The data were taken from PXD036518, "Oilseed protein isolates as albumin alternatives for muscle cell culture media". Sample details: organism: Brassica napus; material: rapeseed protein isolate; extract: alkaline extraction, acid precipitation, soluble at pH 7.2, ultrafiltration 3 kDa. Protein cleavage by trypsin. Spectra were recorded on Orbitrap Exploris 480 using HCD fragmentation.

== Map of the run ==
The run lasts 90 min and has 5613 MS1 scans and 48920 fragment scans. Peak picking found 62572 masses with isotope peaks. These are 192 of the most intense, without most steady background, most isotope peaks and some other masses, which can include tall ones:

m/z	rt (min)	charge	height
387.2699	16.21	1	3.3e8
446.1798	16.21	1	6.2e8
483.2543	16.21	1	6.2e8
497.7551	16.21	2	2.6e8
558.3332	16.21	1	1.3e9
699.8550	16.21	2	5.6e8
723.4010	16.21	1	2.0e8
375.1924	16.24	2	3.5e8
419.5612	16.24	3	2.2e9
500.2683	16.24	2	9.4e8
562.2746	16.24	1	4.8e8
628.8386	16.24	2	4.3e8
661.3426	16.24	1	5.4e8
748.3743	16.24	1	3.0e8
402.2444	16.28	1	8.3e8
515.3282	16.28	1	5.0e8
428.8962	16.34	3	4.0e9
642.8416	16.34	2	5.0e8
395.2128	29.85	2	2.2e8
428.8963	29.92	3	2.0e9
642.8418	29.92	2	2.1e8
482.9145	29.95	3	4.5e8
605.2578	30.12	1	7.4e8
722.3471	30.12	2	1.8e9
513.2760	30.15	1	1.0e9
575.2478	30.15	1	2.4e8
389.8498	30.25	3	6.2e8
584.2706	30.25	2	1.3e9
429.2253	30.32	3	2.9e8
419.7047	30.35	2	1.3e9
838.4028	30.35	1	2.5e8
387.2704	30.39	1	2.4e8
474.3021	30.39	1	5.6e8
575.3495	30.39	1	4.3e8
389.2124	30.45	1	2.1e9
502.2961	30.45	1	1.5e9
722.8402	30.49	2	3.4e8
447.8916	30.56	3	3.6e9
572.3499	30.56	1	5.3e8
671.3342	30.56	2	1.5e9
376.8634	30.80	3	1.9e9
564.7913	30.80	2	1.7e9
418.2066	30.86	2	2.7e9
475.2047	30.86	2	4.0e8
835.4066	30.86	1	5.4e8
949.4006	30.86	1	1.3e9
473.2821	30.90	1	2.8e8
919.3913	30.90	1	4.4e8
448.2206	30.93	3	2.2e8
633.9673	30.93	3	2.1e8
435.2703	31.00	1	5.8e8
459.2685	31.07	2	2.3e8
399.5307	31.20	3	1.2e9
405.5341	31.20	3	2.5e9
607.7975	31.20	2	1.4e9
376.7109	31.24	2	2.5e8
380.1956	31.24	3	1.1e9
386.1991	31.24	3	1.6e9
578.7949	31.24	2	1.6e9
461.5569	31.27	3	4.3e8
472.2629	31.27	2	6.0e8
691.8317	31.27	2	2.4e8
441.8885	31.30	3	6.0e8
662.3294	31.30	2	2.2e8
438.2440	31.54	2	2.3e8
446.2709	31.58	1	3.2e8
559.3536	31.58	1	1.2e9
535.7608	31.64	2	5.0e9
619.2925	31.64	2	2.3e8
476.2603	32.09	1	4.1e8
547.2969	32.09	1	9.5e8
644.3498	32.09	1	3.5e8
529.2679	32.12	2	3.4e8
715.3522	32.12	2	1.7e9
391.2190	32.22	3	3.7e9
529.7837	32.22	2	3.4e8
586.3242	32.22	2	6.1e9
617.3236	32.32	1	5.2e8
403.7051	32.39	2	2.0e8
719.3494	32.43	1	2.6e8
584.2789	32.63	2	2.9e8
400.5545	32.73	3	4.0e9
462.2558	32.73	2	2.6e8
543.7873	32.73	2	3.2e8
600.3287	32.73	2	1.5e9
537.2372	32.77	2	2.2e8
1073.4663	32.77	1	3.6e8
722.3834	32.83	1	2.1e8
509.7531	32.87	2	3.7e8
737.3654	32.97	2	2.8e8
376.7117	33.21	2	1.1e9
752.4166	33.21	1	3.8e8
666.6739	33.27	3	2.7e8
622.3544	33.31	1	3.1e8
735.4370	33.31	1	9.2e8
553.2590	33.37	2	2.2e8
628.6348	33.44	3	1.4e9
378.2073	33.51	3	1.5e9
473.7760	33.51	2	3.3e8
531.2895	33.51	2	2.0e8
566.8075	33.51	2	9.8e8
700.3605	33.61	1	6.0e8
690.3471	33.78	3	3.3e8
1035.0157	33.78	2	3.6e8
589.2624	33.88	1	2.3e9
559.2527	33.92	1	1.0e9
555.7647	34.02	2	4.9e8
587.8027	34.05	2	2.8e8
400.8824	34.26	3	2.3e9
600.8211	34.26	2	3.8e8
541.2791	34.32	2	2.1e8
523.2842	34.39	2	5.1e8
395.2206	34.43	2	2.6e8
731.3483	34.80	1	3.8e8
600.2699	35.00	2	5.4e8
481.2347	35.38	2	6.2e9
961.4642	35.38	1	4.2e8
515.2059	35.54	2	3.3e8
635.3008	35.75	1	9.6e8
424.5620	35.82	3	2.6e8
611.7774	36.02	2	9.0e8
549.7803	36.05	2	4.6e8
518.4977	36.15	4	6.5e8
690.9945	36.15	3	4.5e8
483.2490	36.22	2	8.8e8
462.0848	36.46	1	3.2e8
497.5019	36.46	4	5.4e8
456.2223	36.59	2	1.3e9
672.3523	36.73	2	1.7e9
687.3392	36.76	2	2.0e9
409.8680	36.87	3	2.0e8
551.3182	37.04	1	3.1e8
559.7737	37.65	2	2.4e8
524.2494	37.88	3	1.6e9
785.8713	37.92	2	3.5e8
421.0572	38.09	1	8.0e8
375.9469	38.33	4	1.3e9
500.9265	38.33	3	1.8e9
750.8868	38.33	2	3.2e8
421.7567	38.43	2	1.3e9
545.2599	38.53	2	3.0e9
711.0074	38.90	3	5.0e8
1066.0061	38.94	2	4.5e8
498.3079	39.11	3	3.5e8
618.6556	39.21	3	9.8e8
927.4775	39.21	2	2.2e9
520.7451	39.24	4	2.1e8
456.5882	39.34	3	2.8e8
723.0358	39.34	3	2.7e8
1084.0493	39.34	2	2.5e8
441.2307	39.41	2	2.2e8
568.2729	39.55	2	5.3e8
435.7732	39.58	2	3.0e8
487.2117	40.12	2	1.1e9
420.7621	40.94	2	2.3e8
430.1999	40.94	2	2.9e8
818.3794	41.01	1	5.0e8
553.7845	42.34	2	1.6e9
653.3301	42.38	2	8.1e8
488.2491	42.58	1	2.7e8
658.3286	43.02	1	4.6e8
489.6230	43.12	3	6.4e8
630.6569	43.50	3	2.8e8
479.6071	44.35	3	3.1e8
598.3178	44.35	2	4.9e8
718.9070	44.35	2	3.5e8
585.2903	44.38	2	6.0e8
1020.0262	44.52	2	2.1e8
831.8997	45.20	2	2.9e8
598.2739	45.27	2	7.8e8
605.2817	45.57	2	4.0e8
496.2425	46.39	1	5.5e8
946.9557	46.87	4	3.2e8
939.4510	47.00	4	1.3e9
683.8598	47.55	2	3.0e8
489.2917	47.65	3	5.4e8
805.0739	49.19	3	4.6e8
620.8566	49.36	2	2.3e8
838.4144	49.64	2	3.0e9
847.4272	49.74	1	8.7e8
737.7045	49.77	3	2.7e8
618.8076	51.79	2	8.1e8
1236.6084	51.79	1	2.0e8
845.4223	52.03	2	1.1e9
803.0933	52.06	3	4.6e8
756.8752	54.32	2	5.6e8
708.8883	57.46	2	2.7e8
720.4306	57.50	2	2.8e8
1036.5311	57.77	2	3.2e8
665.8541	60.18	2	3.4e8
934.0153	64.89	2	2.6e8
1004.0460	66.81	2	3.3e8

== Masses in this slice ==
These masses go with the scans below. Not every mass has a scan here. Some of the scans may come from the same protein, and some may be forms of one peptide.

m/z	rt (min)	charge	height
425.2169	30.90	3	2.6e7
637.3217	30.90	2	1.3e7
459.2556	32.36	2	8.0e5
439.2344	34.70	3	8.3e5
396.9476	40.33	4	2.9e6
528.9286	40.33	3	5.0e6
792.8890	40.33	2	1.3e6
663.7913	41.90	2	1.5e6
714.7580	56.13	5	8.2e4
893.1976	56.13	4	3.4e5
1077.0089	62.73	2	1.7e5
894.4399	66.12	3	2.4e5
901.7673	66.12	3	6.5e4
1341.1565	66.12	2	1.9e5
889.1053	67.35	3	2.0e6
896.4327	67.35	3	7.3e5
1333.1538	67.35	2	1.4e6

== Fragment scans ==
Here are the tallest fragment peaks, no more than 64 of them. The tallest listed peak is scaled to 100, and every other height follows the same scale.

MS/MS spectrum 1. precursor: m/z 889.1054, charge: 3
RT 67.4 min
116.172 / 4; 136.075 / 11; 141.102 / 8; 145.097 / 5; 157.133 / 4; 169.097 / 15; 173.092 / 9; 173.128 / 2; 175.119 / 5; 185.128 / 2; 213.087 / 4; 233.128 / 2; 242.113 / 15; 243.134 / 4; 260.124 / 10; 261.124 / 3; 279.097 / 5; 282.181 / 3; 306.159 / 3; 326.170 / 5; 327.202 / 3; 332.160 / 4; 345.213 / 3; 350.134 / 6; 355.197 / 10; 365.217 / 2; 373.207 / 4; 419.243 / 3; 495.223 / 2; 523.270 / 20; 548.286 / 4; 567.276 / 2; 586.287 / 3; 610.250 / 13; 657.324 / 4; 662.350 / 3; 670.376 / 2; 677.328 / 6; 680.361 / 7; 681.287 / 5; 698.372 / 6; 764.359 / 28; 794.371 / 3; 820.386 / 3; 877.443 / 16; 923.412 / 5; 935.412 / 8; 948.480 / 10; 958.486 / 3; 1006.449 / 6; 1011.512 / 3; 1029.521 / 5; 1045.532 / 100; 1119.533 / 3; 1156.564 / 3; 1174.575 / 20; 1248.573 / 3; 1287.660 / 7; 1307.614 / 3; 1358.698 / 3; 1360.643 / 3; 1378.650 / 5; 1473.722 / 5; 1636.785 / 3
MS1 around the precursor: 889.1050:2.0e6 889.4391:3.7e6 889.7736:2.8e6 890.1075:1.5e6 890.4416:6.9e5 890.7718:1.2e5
Marked peaks:
ion	m/z
imm(Y)	136.075
PA-CO internal	141.102
a2	145.097
AL-CO internal	157.133
PA internal	169.097
b2	173.092
y1	175.119
AL internal	185.128
PD internal	213.087
PY-CO internal	233.128
b3-H2O	242.113
LE internal	243.134
b3	260.124
PY internal	261.124
YD internal	279.097
PAI internal	282.181
y2	306.159
LPD internal	326.170
PYA internal	332.160
a4	345.213
AYD internal	350.134
b4-H2O	355.197
b4	373.207
y3	419.243
PYAY internal	495.223
y9^2+	523.270
y4	548.286
b6-H2O	567.276
PDLPY internal	586.287
PYAYD internal	610.250
PDLPYA internal	657.324
a7	670.376
y5	677.328
b7-H2O	680.361
PYAYDA internal	681.287
b7	698.372
y6	764.359
y7	877.443
y8	948.480
b9	958.486
b10-H2O	1011.512
b10	1029.521
y9	1045.532
y10-H2O	1156.564
y10	1174.575
y11	1287.660
b12	1307.614
y12	1358.698
b13-H2O	1360.643
b13	1378.650
y13	1473.722
y14	1636.785
First choice: TASLPDLPYAYDALEPAISEEIMR - firm
Source protein: Superoxide dismutase (BnaA09g35800D, A0A078GPU8)

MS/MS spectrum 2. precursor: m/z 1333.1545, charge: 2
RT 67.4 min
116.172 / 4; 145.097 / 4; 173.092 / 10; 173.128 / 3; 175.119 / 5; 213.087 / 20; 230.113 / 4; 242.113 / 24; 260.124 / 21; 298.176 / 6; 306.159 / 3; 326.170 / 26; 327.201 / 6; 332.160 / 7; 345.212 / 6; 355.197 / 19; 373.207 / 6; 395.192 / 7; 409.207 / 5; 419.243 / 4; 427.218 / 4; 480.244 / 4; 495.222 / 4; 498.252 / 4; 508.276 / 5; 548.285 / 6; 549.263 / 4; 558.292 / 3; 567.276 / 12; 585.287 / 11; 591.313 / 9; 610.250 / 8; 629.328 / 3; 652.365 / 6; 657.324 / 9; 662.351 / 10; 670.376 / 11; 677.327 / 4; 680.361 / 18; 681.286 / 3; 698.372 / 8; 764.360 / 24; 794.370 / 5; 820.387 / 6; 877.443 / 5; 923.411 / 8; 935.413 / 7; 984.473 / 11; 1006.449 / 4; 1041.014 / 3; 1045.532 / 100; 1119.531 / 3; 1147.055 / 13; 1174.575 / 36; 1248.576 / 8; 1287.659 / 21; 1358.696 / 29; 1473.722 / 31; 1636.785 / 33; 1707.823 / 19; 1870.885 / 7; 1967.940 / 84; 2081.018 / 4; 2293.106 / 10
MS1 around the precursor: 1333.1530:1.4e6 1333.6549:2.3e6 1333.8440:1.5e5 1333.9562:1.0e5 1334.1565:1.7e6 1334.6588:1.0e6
Same neutral mass as scan 1, at another charge and at about the same time. Recurring here: that scan's y6, y7, y9, y10, y11, y12, y13 and y14.
Marked peaks:
ion	m/z
a2	145.097
b2	173.092
y1	175.119
PD internal	213.087
b3-H2O	242.113
b3	260.124
SLP internal	298.176
y2	306.159
LPD internal	326.170
PYA internal	332.160
a4	345.212
b4-H2O	355.197
b4	373.207
y3	419.243
PYAY internal	495.222
PAISE internal	498.252
y4	548.285
b6-H2O	567.276
b6	585.287
PYAYD internal	610.250
PDLPYA internal	657.324
a7	670.376
y5	677.327
b7-H2O	680.361
PYAYDA internal	681.286
b7	698.372
y6	764.360
y7	877.443
y17^2+	984.473
y18^2+	1041.014
y9	1045.532
y20^2+	1147.055
y10	1174.575
y11	1287.659
y12	1358.696
y13	1473.722
y14	1636.785
y15	1707.823
y16	1870.885
y17	1967.940
y18	2081.018
y20	2293.106
First choice: TASLPDLPYAYDALEPAISEEIMR - firm
Source protein: Superoxide dismutase (BnaA09g35800D, A0A078GPU8)

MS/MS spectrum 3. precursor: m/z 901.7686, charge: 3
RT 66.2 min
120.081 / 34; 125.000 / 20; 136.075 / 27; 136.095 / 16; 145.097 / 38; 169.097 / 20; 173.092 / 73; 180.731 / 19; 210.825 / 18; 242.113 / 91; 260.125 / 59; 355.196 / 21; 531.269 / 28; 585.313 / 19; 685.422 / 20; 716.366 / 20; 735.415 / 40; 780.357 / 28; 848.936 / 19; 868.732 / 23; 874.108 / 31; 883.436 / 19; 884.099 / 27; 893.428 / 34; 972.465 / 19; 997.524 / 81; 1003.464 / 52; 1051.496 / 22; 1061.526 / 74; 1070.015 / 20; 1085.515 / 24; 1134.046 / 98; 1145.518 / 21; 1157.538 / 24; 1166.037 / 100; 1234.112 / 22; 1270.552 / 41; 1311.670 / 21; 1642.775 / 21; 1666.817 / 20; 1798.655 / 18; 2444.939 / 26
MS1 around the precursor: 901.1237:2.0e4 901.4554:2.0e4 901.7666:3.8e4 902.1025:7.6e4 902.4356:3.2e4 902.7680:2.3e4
Marked peaks:
ion	m/z
imm(Y)	136.075
a2	145.097
PA internal	169.097
b2	173.092
b3-H2O	242.113
b3	260.125
b4-H2O	355.196
y9^2+	531.269
y6	780.357
y17^2+	1003.464
y18-NH3^2+	1051.496
y9	1061.526
y20-CH4SO^2+	1134.046
y20-NH3^2+	1157.538
y20^2+	1166.037
b15	1642.775
First choice: TASLPDLPYAYDALEPAISEEIM(+15.99)R with a sodium ion in place of a proton (+21.982 Da); the site is not settled - tentative
Source protein: Superoxide dismutase (BnaA09g35800D, A0A078GPU8), if the peptide is right

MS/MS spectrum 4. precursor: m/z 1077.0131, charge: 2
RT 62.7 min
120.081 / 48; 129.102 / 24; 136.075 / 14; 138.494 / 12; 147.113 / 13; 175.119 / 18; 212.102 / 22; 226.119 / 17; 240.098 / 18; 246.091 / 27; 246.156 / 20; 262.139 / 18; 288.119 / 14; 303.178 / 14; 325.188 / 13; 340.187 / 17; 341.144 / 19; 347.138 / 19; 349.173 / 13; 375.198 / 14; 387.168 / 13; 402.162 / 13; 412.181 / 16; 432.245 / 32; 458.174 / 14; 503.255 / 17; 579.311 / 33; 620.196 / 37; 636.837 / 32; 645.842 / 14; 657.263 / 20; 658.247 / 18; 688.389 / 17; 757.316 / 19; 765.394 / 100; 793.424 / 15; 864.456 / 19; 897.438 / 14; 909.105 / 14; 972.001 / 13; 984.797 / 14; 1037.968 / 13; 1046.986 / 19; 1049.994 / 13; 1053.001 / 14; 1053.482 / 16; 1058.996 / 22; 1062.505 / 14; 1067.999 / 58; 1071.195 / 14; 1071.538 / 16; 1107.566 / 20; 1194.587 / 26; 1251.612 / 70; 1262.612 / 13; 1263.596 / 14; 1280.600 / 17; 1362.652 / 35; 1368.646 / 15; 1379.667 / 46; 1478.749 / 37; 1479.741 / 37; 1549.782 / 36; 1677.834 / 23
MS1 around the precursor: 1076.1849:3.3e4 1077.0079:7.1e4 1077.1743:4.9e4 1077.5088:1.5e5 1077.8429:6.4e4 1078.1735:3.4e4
Marked peaks:
ion	m/z
imm(F)	120.081
y1-H2O	129.102
y1	147.113
b2	246.091
y2	262.139
TEG internal	288.119
b3	347.138
NTEG internal	402.162
y4	432.245
b4-H2O	458.174
y5	579.311
b7-H2O	657.263
b7-NH3	658.247
b8-NH3	757.316
y6	765.394
y7	864.456
precursor-H2O^2+	1067.999
y9	1107.566
y10	1194.587
y11	1251.612
y12-NH3	1362.652
y12	1379.667
y13	1478.749
y13 isotope	1479.741
y14	1549.782
y16	1677.834
First choice: MNTEGAAVQGSGWVWFGLDK - firm
Source protein: a variant or close relative of Superoxide dismutase (BnaA09g35800D, A0A078GPU8)

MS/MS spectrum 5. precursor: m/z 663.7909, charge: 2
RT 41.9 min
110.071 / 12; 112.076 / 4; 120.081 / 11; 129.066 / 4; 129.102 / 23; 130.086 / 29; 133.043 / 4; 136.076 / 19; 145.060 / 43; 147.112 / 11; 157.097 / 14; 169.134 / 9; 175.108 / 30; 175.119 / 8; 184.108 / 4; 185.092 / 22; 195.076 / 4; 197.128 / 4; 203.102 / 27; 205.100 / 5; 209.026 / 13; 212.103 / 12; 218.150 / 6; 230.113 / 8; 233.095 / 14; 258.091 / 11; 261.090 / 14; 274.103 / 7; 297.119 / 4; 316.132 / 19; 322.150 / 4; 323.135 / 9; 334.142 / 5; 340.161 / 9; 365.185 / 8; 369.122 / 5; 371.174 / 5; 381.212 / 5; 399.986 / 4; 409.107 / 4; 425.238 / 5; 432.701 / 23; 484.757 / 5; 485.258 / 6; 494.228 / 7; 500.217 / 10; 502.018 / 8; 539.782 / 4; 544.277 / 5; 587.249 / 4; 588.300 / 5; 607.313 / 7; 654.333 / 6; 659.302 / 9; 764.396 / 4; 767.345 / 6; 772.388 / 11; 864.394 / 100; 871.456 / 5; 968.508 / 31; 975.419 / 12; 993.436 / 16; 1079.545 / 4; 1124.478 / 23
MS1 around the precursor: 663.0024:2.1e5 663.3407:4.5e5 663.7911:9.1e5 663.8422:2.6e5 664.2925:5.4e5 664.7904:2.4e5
Marked peaks:
ion	m/z
y1-H2O	129.102
y1-NH3	130.086
imm(C(cam))	133.043
y1	147.112
a2	175.108
b2-H2O	185.092
b2	203.102
TM-CO internal	205.100
TM internal	233.095
PC(+57.02) internal	258.091
ME internal	261.090
b3-H2O	316.132
b3	334.142
y3	365.185
PC(+57.02)L internal	371.174
y7^2+	432.701
y4	494.228
EPC(+57.02)L internal	500.217
PC(+57.02)LES internal	587.249
y5	607.313
y6	767.345
y7	864.394
y8-H2O	975.419
y8	993.436
y9	1124.478
First choice: TTMEPC(+57.02)LESMK - firm
Source protein: Superoxide dismutase (BnaA09g35800D, A0A078GPU8)

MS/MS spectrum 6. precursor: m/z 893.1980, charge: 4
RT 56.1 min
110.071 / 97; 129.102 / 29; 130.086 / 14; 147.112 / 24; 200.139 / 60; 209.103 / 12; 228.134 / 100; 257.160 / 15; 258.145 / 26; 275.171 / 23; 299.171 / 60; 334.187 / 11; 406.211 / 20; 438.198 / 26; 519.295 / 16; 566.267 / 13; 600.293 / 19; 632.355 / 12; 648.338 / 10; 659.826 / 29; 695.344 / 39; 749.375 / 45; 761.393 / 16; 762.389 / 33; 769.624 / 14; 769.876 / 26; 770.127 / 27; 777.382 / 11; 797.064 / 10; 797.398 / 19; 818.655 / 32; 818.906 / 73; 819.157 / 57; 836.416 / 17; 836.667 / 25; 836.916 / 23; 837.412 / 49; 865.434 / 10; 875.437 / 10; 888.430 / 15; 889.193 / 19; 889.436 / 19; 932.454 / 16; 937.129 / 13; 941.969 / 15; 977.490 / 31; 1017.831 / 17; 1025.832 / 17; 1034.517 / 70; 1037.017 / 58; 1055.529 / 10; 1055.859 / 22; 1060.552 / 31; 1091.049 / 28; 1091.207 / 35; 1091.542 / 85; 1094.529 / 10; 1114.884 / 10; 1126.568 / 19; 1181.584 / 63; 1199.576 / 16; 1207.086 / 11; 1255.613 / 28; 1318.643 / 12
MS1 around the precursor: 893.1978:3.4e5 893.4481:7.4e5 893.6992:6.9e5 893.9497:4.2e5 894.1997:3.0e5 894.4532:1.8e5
Marked peaks:
ion	m/z
imm(H)	110.071
y1-H2O	129.102
y1-NH3	130.086
y1	147.112
a2	200.139
AH internal	209.103
b2	228.134
y2-H2O	257.160
y2-NH3	258.145
y2	275.171
b3	299.171
PVH internal	334.187
y3	406.211
PPQD internal	438.198
y4	519.295
b6	632.355
y5	648.338
y11^2+	659.826
y12^2+	695.344
b15^2+	749.375
b7	761.393
y6	777.382
b24^3+	797.064
b24^3+ isotope	797.398
y31^4+	818.655
y31^4+ isotope	818.906
y31^4+ 2nd isotope	819.157
y32^4+	836.416
y32^4+ isotope	836.667
y32^4+ 2nd isotope	836.916
y23^3+	837.412
b9	875.437
y16^2+	888.430
b10	932.454
y27^3+	937.129
y8	977.490
b30^3+	1017.831
y29^3+	1025.832
y9	1034.517
y19^2+	1037.017
b31^3+	1055.529
b31^3+ isotope	1055.859
b11	1060.552
b22^2+	1091.049
y31^3+	1091.207
y31^3+ isotope	1091.542
y20^2+	1094.529
y32^3+	1114.884
b23^2+	1126.568
y10	1181.584
y22^2+	1207.086
y23^2+	1255.613
y11	1318.643
First choice: NLAPVHEGGGKPPQDPLSSAIDAHFGSLEELMQK - firm
Source protein: Superoxide dismutase (BnaA09g35800D, A0A078GPU8)

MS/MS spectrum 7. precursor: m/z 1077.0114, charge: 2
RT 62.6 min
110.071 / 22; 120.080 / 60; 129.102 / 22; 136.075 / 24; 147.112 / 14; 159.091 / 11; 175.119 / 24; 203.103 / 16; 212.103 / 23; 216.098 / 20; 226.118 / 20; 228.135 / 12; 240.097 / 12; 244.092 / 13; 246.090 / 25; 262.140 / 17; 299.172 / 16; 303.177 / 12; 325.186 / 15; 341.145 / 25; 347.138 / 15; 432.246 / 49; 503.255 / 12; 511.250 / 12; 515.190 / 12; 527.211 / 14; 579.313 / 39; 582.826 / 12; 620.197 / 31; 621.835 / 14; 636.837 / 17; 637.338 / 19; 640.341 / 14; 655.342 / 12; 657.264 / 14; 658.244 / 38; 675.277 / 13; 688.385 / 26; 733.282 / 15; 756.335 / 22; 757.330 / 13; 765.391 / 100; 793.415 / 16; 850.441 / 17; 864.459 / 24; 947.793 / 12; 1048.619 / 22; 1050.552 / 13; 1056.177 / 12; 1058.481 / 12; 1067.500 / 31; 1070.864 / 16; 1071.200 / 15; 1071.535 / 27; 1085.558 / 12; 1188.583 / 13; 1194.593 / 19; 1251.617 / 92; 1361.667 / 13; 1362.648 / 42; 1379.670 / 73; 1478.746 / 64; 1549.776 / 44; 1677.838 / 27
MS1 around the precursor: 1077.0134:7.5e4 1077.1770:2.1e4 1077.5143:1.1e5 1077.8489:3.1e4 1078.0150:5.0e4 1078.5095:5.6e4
The same precursor as scan 4 and at about the same time. The peaks in common include that scan's y6, y7, y10, y11, y12, y13, y14 and y16.
Marked peaks:
ion	m/z
imm(F)	120.080
y1-H2O	129.102
y1	147.112
imm(W)	159.091
NT internal	216.098
VQ internal	228.135
b2	246.090
y2	262.140
AVQ internal	299.172
b3	347.138
y4	432.246
b5-H2O	515.190
y5	579.313
b7-H2O	657.264
b7-NH3	658.244
b7	675.277
b8-H2O	756.335
y6	765.391
y7	864.459
y10	1194.593
y11	1251.617
y12-H2O	1361.667
y12-NH3	1362.648
y12	1379.670
y13	1478.746
y14	1549.776
y16	1677.838
First choice: MNTEGAAVQGSGWVWFGLDK - firm
Source protein: a variant or close relative of Superoxide dismutase (BnaA09g35800D, A0A078GPU8)

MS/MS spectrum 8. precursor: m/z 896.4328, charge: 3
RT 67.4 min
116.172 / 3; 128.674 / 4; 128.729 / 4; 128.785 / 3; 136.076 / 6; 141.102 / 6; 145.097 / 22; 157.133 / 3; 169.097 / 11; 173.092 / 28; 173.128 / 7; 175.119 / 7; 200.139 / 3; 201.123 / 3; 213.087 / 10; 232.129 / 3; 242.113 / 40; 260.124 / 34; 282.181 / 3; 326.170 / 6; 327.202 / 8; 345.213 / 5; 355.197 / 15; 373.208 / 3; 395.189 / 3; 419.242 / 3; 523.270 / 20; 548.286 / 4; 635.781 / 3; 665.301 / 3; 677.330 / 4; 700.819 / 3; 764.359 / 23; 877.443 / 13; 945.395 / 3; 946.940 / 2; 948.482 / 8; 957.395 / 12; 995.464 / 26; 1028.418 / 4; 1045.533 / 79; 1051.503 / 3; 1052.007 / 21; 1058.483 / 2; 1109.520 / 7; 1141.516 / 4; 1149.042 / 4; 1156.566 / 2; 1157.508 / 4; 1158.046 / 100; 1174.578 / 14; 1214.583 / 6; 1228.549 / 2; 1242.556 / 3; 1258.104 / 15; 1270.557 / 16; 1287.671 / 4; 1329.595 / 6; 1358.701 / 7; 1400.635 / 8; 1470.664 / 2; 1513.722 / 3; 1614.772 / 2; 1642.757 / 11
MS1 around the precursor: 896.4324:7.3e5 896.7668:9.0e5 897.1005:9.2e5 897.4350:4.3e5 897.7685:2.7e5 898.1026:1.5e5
Relative to scan 2, the neutral mass is about 21.98 Da heavier. Shared peaks include that scan's y4, y5, y6, y7, y9, y10, y11 and y12. Shifted by that mass, divided by the ion's charge: that scan's y17^2+ to 995.464, y18^2+ to 1052.007, y20^2+ to 1158.046.
Marked peaks:
ion	m/z
imm(Y)	136.076
PA-CO internal	141.102
a2	145.097
PA internal	169.097
b2	173.092
SL-CO internal	173.128
y1	175.119
SL internal	201.123
PD internal	213.087
a3	232.129
b3-H2O	242.113
b3	260.124
PAI internal	282.181
LPD internal	326.170
a4	345.213
b4-H2O	355.197
b4	373.208
y3	419.242
y9^2+	523.270
y4	548.286
y5	677.330
y6	764.359
y7	877.443
y16^2+	946.940
y8	948.482
y17^2+	995.464
y9	1045.533
y18^2+	1052.007
y19^2+	1109.520
y20-H2O^2+	1149.042
y10-H2O	1156.566
y20^2+	1158.046
y10	1174.578
y21^2+	1214.583
y22^2+	1258.104
y11	1287.671
b12	1329.595
y12	1358.701
b13	1400.635
b14	1513.722
a15	1614.772
b15	1642.757
First choice: TASLPDLPYAYDALEPAISEEIMR with a sodium ion in place of a proton (+21.982 Da) (unlocalised) - good
Source protein: Superoxide dismutase (BnaA09g35800D, A0A078GPU8)

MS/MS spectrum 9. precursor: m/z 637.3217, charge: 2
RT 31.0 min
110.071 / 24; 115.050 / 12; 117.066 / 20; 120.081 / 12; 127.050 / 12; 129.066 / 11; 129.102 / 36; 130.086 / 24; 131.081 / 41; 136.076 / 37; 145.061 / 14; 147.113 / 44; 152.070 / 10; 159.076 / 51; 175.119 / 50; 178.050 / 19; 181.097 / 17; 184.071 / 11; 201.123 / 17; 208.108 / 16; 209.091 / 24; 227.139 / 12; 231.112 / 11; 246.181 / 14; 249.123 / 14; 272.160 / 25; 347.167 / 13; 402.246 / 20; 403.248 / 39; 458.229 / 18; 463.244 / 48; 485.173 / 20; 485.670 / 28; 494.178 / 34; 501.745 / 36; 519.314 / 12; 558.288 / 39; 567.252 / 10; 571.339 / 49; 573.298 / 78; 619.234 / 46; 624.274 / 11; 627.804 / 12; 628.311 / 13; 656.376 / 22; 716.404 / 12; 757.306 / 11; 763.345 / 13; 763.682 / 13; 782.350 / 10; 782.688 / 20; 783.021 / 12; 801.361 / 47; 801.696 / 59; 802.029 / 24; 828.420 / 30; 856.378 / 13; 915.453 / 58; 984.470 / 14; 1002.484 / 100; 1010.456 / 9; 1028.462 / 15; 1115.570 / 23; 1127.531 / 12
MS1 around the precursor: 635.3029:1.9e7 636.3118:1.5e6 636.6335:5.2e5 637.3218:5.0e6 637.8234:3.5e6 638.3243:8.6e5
Marked peaks:
ion	m/z
imm(H)	110.071
y1-H2O	129.102
y1-NH3	130.086
a2	131.081
y1	147.113
b2	159.076
y2	246.181
b3	272.160
y9^2+	458.229
y10^2+	501.745
y5	519.314
y11^2+	558.288
precursor-H2O^2+	628.311
y6	656.376
y8	828.420
y9	915.453
y10-H2O	984.470
y10	1002.484
b11-H2O	1010.456
b11	1028.462
y11	1115.570
b12	1127.531
First choice: SALSSGDHSSVVK - firm
Source protein: Superoxide dismutase (BnaA09g35800D, A0A078GPU8)

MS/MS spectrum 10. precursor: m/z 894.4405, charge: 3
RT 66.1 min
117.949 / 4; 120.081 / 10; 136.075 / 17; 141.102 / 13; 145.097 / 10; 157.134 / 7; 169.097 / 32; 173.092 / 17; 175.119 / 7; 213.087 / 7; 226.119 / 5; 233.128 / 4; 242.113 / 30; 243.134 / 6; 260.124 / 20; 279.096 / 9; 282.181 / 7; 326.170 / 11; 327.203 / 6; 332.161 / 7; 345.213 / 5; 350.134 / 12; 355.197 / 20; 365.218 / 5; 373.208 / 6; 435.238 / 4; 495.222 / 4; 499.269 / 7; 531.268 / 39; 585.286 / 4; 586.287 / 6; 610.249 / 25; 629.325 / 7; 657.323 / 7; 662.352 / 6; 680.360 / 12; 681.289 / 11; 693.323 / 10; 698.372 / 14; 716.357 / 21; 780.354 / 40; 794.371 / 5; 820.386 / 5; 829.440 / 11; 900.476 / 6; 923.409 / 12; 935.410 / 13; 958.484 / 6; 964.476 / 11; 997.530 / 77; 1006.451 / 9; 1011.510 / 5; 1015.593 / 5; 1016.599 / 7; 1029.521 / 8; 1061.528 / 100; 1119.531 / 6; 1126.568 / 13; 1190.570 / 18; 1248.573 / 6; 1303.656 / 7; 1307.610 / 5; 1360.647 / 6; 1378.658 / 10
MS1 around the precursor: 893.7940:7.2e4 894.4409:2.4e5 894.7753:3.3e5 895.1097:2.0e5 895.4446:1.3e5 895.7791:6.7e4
Relative to scan 2, the neutral mass is about 16.01 Da heavier. The peaks in common include that scan's b2, b3, b4, b6, b7 and y1. Shifted by that mass: that scan's y3 to 435.238, y5 to 693.323, y6 to 780.354, y9 to 1061.528, y10 to 1190.570.
Marked peaks:
ion	m/z
imm(Y)	136.075
PA-CO internal	141.102
a2	145.097
PA internal	169.097
b2	173.092
y1	175.119
PD internal	213.087
b3-H2O	242.113
LE internal	243.134
b3	260.124
YD internal	279.096
PAI internal	282.181
LPD internal	326.170
PYA internal	332.161
a4	345.213
AYD internal	350.134
b4-H2O	355.197
b4	373.208
y3	435.238
PYAY internal	495.222
y9-CH4SO^2+	499.269
y9^2+	531.268
b6	585.286
PDLPY internal	586.287
PYAYD internal	610.249
y5-CH4SO	629.325
PDLPYA internal	657.323
b7-H2O	680.360
PYAYDA internal	681.289
y5	693.323
b7	698.372
y6-CH4SO	716.357
y6	780.354
y7-CH4SO	829.440
y8-CH4SO	900.476
b9	958.484
y8	964.476
y9-CH4SO	997.530
b10-H2O	1011.510
b10	1029.521
y9	1061.528
y10-CH4SO	1126.568
y10	1190.570
y11	1303.656
b12	1307.610
b13-H2O	1360.647
b13	1378.658
First choice: TASLPDLPYAYDALEPAISEEIM(+15.99)R - firm
Source protein: Superoxide dismutase (BnaA09g35800D, A0A078GPU8)

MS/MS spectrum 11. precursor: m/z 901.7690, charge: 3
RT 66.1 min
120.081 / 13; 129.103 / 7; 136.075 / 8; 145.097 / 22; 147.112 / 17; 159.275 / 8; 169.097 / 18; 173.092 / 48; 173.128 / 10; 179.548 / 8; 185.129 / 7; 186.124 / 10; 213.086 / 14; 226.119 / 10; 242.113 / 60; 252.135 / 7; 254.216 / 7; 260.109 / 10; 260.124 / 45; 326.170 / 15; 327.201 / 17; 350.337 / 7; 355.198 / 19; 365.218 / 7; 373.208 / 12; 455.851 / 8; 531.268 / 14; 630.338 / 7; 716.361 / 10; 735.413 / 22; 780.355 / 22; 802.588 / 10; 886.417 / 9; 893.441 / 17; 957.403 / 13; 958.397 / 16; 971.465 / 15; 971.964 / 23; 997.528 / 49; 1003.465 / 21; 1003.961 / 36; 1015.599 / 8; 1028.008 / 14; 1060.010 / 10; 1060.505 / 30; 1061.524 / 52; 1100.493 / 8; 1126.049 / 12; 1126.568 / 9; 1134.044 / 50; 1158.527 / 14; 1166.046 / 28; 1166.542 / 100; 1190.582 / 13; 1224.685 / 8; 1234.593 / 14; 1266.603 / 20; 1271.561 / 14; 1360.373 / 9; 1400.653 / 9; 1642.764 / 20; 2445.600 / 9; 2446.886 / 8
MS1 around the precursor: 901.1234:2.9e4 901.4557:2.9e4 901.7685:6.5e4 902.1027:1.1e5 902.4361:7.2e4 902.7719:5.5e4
Marked peaks:
ion	m/z
imm(Y)	136.075
a2	145.097
b2	173.092
b3-H2O	242.113
b3	260.124
LPD internal	326.170
b4-H2O	355.198
b4	373.208
y9^2+	531.268
y6-CH4SO	716.361
y6	780.355
y7	893.441
y17-CH4SO^2+	971.465
y17-CH4SO^2+ isotope	971.964
y9-CH4SO	997.528
y17^2+	1003.465
y17^2+ isotope	1003.961
y18-CH4SO^2+	1028.008
y18^2+	1060.010
y9	1061.524
y10-CH4SO	1126.568
y20-CH4SO^2+	1134.044
y20^2+	1166.046
y10	1190.582
b15	1642.764
First choice: TASLPDLPYAYDALEPAISEEIM(+15.99)R + a sodium ion in place of a proton (+21.982 Da) (site open) - tentative
Source protein: Superoxide dismutase (BnaA09g35800D, A0A078GPU8), if the peptide is right

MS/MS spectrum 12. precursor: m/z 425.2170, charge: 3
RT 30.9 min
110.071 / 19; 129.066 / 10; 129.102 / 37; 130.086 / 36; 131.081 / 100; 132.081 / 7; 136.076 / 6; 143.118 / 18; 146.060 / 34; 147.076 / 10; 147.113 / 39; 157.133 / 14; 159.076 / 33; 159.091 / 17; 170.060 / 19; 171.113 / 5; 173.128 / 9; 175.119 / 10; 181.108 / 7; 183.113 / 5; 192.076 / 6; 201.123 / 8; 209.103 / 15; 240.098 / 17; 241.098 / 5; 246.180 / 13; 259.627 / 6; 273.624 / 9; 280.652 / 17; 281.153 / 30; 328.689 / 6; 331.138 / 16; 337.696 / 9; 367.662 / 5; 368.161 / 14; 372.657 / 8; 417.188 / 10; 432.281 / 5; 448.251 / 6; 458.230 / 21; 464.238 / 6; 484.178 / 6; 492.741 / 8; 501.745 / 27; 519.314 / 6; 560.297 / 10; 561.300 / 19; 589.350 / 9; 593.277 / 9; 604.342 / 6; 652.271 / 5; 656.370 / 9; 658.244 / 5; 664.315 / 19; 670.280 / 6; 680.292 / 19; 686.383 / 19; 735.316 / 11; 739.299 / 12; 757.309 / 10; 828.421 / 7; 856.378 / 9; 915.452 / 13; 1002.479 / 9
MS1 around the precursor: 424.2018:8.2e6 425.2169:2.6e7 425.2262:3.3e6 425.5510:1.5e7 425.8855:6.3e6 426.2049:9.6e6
The same neutral mass as scan 9, in a different charge state and at about the same time. Shared peaks include that scan's y2, y5, y6, y8, y9, y9^2+, y10 and y10^2+.
Marked peaks:
ion	m/z
imm(H)	110.071
y1-H2O	129.102
y1-NH3	130.086
a2	131.081
y1	147.113
b2	159.076
y3^2+	173.128
y2	246.180
y6^2+	328.689
y4	432.281
y9^2+	458.230
y10-H2O^2+	492.741
y10^2+	501.745
y5	519.314
y6	656.370
y8	828.421
y9	915.452
y10	1002.479
First choice: SALSSGDHSSVVK - firm
Source protein: Superoxide dismutase (BnaA09g35800D, A0A078GPU8)

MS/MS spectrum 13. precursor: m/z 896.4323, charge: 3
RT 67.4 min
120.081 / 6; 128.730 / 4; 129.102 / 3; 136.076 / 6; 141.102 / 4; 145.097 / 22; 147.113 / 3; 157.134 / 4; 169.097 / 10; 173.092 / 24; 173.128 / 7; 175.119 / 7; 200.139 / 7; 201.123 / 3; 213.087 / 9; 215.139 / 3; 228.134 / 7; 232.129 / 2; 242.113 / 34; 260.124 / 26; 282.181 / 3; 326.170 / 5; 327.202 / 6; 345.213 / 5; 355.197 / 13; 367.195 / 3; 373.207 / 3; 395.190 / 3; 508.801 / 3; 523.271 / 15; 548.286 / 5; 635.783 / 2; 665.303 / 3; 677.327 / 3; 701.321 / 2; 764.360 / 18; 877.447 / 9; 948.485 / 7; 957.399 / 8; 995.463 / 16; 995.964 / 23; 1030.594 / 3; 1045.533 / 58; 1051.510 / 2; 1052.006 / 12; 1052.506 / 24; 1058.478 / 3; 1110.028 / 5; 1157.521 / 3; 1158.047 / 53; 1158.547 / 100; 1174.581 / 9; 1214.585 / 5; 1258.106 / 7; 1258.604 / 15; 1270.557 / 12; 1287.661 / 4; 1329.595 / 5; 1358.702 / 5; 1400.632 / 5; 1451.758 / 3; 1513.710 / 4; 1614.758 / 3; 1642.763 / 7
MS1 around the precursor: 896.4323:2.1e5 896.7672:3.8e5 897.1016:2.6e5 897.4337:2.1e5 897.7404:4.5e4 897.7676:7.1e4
Same precursor as scan 8 and at about the same time. The peaks in common include scan 8's y10, y11, y12, y17^2+, y18^2+, y20^2+, y21^2+ and y22^2+.
Marked peaks:
ion	m/z
imm(Y)	136.076
PA-CO internal	141.102
a2	145.097
PA internal	169.097
b2	173.092
SL-CO internal	173.128
y1	175.119
SL internal	201.123
PD internal	213.087
a3	232.129
b3-H2O	242.113
b3	260.124
PAI internal	282.181
LPD internal	326.170
a4	345.213
b4-H2O	355.197
b4	373.207
y9^2+	523.271
y4	548.286
y5	677.327
y6	764.360
y7	877.447
y8	948.485
y17^2+	995.463
y17^2+ isotope	995.964
y9	1045.533
y18^2+	1052.006
y18^2+ isotope	1052.506
y20^2+	1158.047
y20^2+ isotope	1158.547
y10	1174.581
y21^2+	1214.585
y22^2+	1258.106
y22^2+ isotope	1258.604
y11	1287.661
b12	1329.595
y12	1358.702
b13	1400.632
b14	1513.710
a15	1614.758
b15	1642.763
First choice: TASLPDLPYAYDALEPAISEEIMR and a sodium ion in place of a proton (+21.982 Da), position not fixed by the fragments - good
Source protein: Superoxide dismutase (BnaA09g35800D, A0A078GPU8)

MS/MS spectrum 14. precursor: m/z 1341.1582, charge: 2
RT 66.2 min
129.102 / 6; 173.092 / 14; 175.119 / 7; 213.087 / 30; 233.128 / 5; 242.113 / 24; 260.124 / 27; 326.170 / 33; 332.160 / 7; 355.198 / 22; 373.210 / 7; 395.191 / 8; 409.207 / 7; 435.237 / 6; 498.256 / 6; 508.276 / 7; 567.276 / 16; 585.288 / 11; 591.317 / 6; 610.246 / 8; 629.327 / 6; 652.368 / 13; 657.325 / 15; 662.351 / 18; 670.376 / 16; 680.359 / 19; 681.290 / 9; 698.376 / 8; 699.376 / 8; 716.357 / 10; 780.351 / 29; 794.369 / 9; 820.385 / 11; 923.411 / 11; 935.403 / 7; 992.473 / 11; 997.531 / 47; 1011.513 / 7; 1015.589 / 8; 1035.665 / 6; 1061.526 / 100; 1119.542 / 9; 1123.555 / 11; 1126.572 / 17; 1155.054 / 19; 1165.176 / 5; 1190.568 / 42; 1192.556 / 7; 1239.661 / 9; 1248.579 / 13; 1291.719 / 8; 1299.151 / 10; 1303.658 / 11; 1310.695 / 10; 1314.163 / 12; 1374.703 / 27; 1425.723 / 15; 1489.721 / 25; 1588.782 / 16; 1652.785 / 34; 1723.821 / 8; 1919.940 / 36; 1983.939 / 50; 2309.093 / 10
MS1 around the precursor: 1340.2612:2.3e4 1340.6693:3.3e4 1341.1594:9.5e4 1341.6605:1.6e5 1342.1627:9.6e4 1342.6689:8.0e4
Same neutral mass as scan 10, in a different charge state and at about the same time. Shared peaks include scan 10's b6, b7, y1, y3, y6, y9, y10 and y11.
Marked peaks:
ion	m/z
b2	173.092
y1	175.119
PD internal	213.087
b3-H2O	242.113
b3	260.124
LPD internal	326.170
PYA internal	332.160
b4-H2O	355.198
b4	373.210
y3	435.237
PAISE internal	498.256
b6-H2O	567.276
b6	585.288
PYAYD internal	610.246
y5-CH4SO	629.327
PDLPYA internal	657.325
a7	670.376
b7-H2O	680.359
PYAYDA internal	681.290
b7	698.376
y6-CH4SO	716.357
y6	780.351
y17^2+	992.473
y9-CH4SO	997.531
b10-H2O	1011.513
y9	1061.526
y10-CH4SO	1126.572
y20^2+	1155.054
y10	1190.568
y11-CH4SO	1239.661
y11	1303.658
y12-CH4SO	1310.695
y12	1374.703
y13-CH4SO	1425.723
y13	1489.721
y14-CH4SO	1588.782
y14	1652.785
y15	1723.821
y17-CH4SO	1919.940
y17	1983.939
y20	2309.093
First choice: TASLPDLPYAYDALEPAISEEIM(+15.99)R - firm
Source protein: Superoxide dismutase (BnaA09g35800D, A0A078GPU8)

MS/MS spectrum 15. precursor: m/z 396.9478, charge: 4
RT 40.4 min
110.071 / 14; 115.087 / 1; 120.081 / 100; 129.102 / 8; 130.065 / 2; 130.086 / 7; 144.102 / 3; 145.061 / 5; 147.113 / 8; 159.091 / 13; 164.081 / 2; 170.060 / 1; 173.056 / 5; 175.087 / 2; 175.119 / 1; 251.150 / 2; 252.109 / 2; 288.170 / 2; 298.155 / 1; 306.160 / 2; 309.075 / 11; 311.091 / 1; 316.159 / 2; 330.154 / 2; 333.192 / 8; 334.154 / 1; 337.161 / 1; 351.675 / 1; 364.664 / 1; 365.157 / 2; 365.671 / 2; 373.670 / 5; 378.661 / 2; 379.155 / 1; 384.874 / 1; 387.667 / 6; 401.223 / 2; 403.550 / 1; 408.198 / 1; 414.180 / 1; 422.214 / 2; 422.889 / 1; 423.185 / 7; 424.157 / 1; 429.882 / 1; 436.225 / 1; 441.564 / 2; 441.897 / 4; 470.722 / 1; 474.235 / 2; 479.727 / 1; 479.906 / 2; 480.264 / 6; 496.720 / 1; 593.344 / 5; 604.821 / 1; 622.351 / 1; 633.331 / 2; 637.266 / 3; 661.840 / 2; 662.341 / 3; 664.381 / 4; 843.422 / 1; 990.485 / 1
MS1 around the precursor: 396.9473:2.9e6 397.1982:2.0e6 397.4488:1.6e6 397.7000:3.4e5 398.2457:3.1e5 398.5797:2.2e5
Marked peaks:
ion	m/z
imm(H)	110.071
imm(F)	120.081
y1-H2O	129.102
y1-NH3	130.086
N(+0.98)G-CO internal	145.061
y1	147.113
imm(W)	159.091
N(+0.98)G internal	173.056
NH internal	252.109
FW-CO internal	306.160
y2	333.192
FW internal	334.154
y6^2+	401.223
y10^3+	403.550
GHVN internal	408.198
VNHA internal	422.214
y12^3+	441.564
y13^3+	479.906
y3	480.264
b10^2+	496.720
y4	593.344
y10^2+	604.821
y11^2+	633.331
y12^2+	661.840
y12^2+ isotope	662.341
y5	664.381
First choice: FN(+0.98)GGGHVNHAIFWK - firm
Source protein: Superoxide dismutase (BnaA09g35800D, A0A078GPU8)

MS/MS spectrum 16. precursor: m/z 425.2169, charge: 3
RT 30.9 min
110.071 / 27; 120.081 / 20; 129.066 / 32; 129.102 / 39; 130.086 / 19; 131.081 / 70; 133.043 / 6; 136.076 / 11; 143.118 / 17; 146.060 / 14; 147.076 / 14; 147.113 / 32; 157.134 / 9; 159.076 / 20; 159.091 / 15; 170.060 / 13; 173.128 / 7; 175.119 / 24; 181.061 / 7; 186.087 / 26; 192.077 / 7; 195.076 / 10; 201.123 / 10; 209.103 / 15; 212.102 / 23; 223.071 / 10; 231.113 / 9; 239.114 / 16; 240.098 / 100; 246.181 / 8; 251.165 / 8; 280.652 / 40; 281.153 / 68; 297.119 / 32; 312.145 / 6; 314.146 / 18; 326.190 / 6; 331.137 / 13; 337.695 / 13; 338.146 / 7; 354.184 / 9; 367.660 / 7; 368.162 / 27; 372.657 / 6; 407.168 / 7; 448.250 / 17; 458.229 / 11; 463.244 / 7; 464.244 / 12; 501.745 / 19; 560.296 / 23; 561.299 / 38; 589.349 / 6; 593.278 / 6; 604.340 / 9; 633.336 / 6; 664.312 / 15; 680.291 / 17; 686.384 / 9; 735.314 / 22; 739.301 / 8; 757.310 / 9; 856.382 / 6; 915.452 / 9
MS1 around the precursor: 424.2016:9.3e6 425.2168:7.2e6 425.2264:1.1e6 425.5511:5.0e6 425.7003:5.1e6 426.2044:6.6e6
Same neutral mass as scan 9, in a different charge state and at about the same time. Recurring here: that scan's b2, y1, y2, y9, y9^2+ and y10^2+.
Marked peaks:
ion	m/z
imm(H)	110.071
y1-H2O	129.102
y1-NH3	130.086
a2	131.081
y1	147.113
b2	159.076
y3^2+	173.128
y2	246.181
y9^2+	458.229
y10^2+	501.745
y9	915.452
First choice: SALSSGDHSSVVK - firm
Source protein: Superoxide dismutase (BnaA09g35800D, A0A078GPU8)

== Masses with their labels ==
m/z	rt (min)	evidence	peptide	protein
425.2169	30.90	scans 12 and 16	SALSSGDHSSVVK	Superoxide dismutase (A0A078GPU8)
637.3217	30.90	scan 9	SALSSGDHSSVVK	Superoxide dismutase (A0A078GPU8)
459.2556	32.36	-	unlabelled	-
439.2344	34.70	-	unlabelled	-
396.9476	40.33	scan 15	FN(+0.98)GGGHVNHAIFWK	Superoxide dismutase (A0A078GPU8)
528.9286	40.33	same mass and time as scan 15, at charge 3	FN(+0.98)GGGHVNHAIFWK	Superoxide dismutase (A0A078GPU8)
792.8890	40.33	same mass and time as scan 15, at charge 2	FN(+0.98)GGGHVNHAIFWK	Superoxide dismutase (A0A078GPU8)
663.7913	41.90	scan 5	TTMEPC(+57.02)LESMK	Superoxide dismutase (A0A078GPU8)
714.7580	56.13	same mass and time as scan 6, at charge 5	NLAPVHEGGGKPPQDPLSSAIDAHFGSLEELMQK	Superoxide dismutase (A0A078GPU8)
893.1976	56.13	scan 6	NLAPVHEGGGKPPQDPLSSAIDAHFGSLEELMQK	Superoxide dismutase (A0A078GPU8)
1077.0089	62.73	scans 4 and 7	MNTEGAAVQGSGWVWFGLDK	a variant or close relative of Superoxide dismutase (A0A078GPU8)
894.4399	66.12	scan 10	TASLPDLPYAYDALEPAISEEIM(+15.99)R	Superoxide dismutase (A0A078GPU8)
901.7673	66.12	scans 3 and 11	TASLPDLPYAYDALEPAISEEIM(+15.99)R plus a sodium ion in place of a proton (+21.982 Da), site not determined (only a guess)	Superoxide dismutase (A0A078GPU8), if the peptide is right
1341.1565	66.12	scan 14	TASLPDLPYAYDALEPAISEEIM(+15.99)R	Superoxide dismutase (A0A078GPU8)
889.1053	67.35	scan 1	TASLPDLPYAYDALEPAISEEIMR	Superoxide dismutase (A0A078GPU8)
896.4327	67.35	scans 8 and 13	TASLPDLPYAYDALEPAISEEIMR + a sodium ion in place of a proton (+21.982 Da) (site open)	Superoxide dismutase (A0A078GPU8)
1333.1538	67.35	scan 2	TASLPDLPYAYDALEPAISEEIMR	Superoxide dismutase (A0A078GPU8)

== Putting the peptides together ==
- Scans 1, 2, 4, 5, 6, 7, 8, 9, 10, 12, 13, 14, 15 and 16: 6 peptides of Superoxide dismutase (BnaA09g35800D, A0A078GPU8) or of its close relatives. Scans 3 and 11 may belong here too.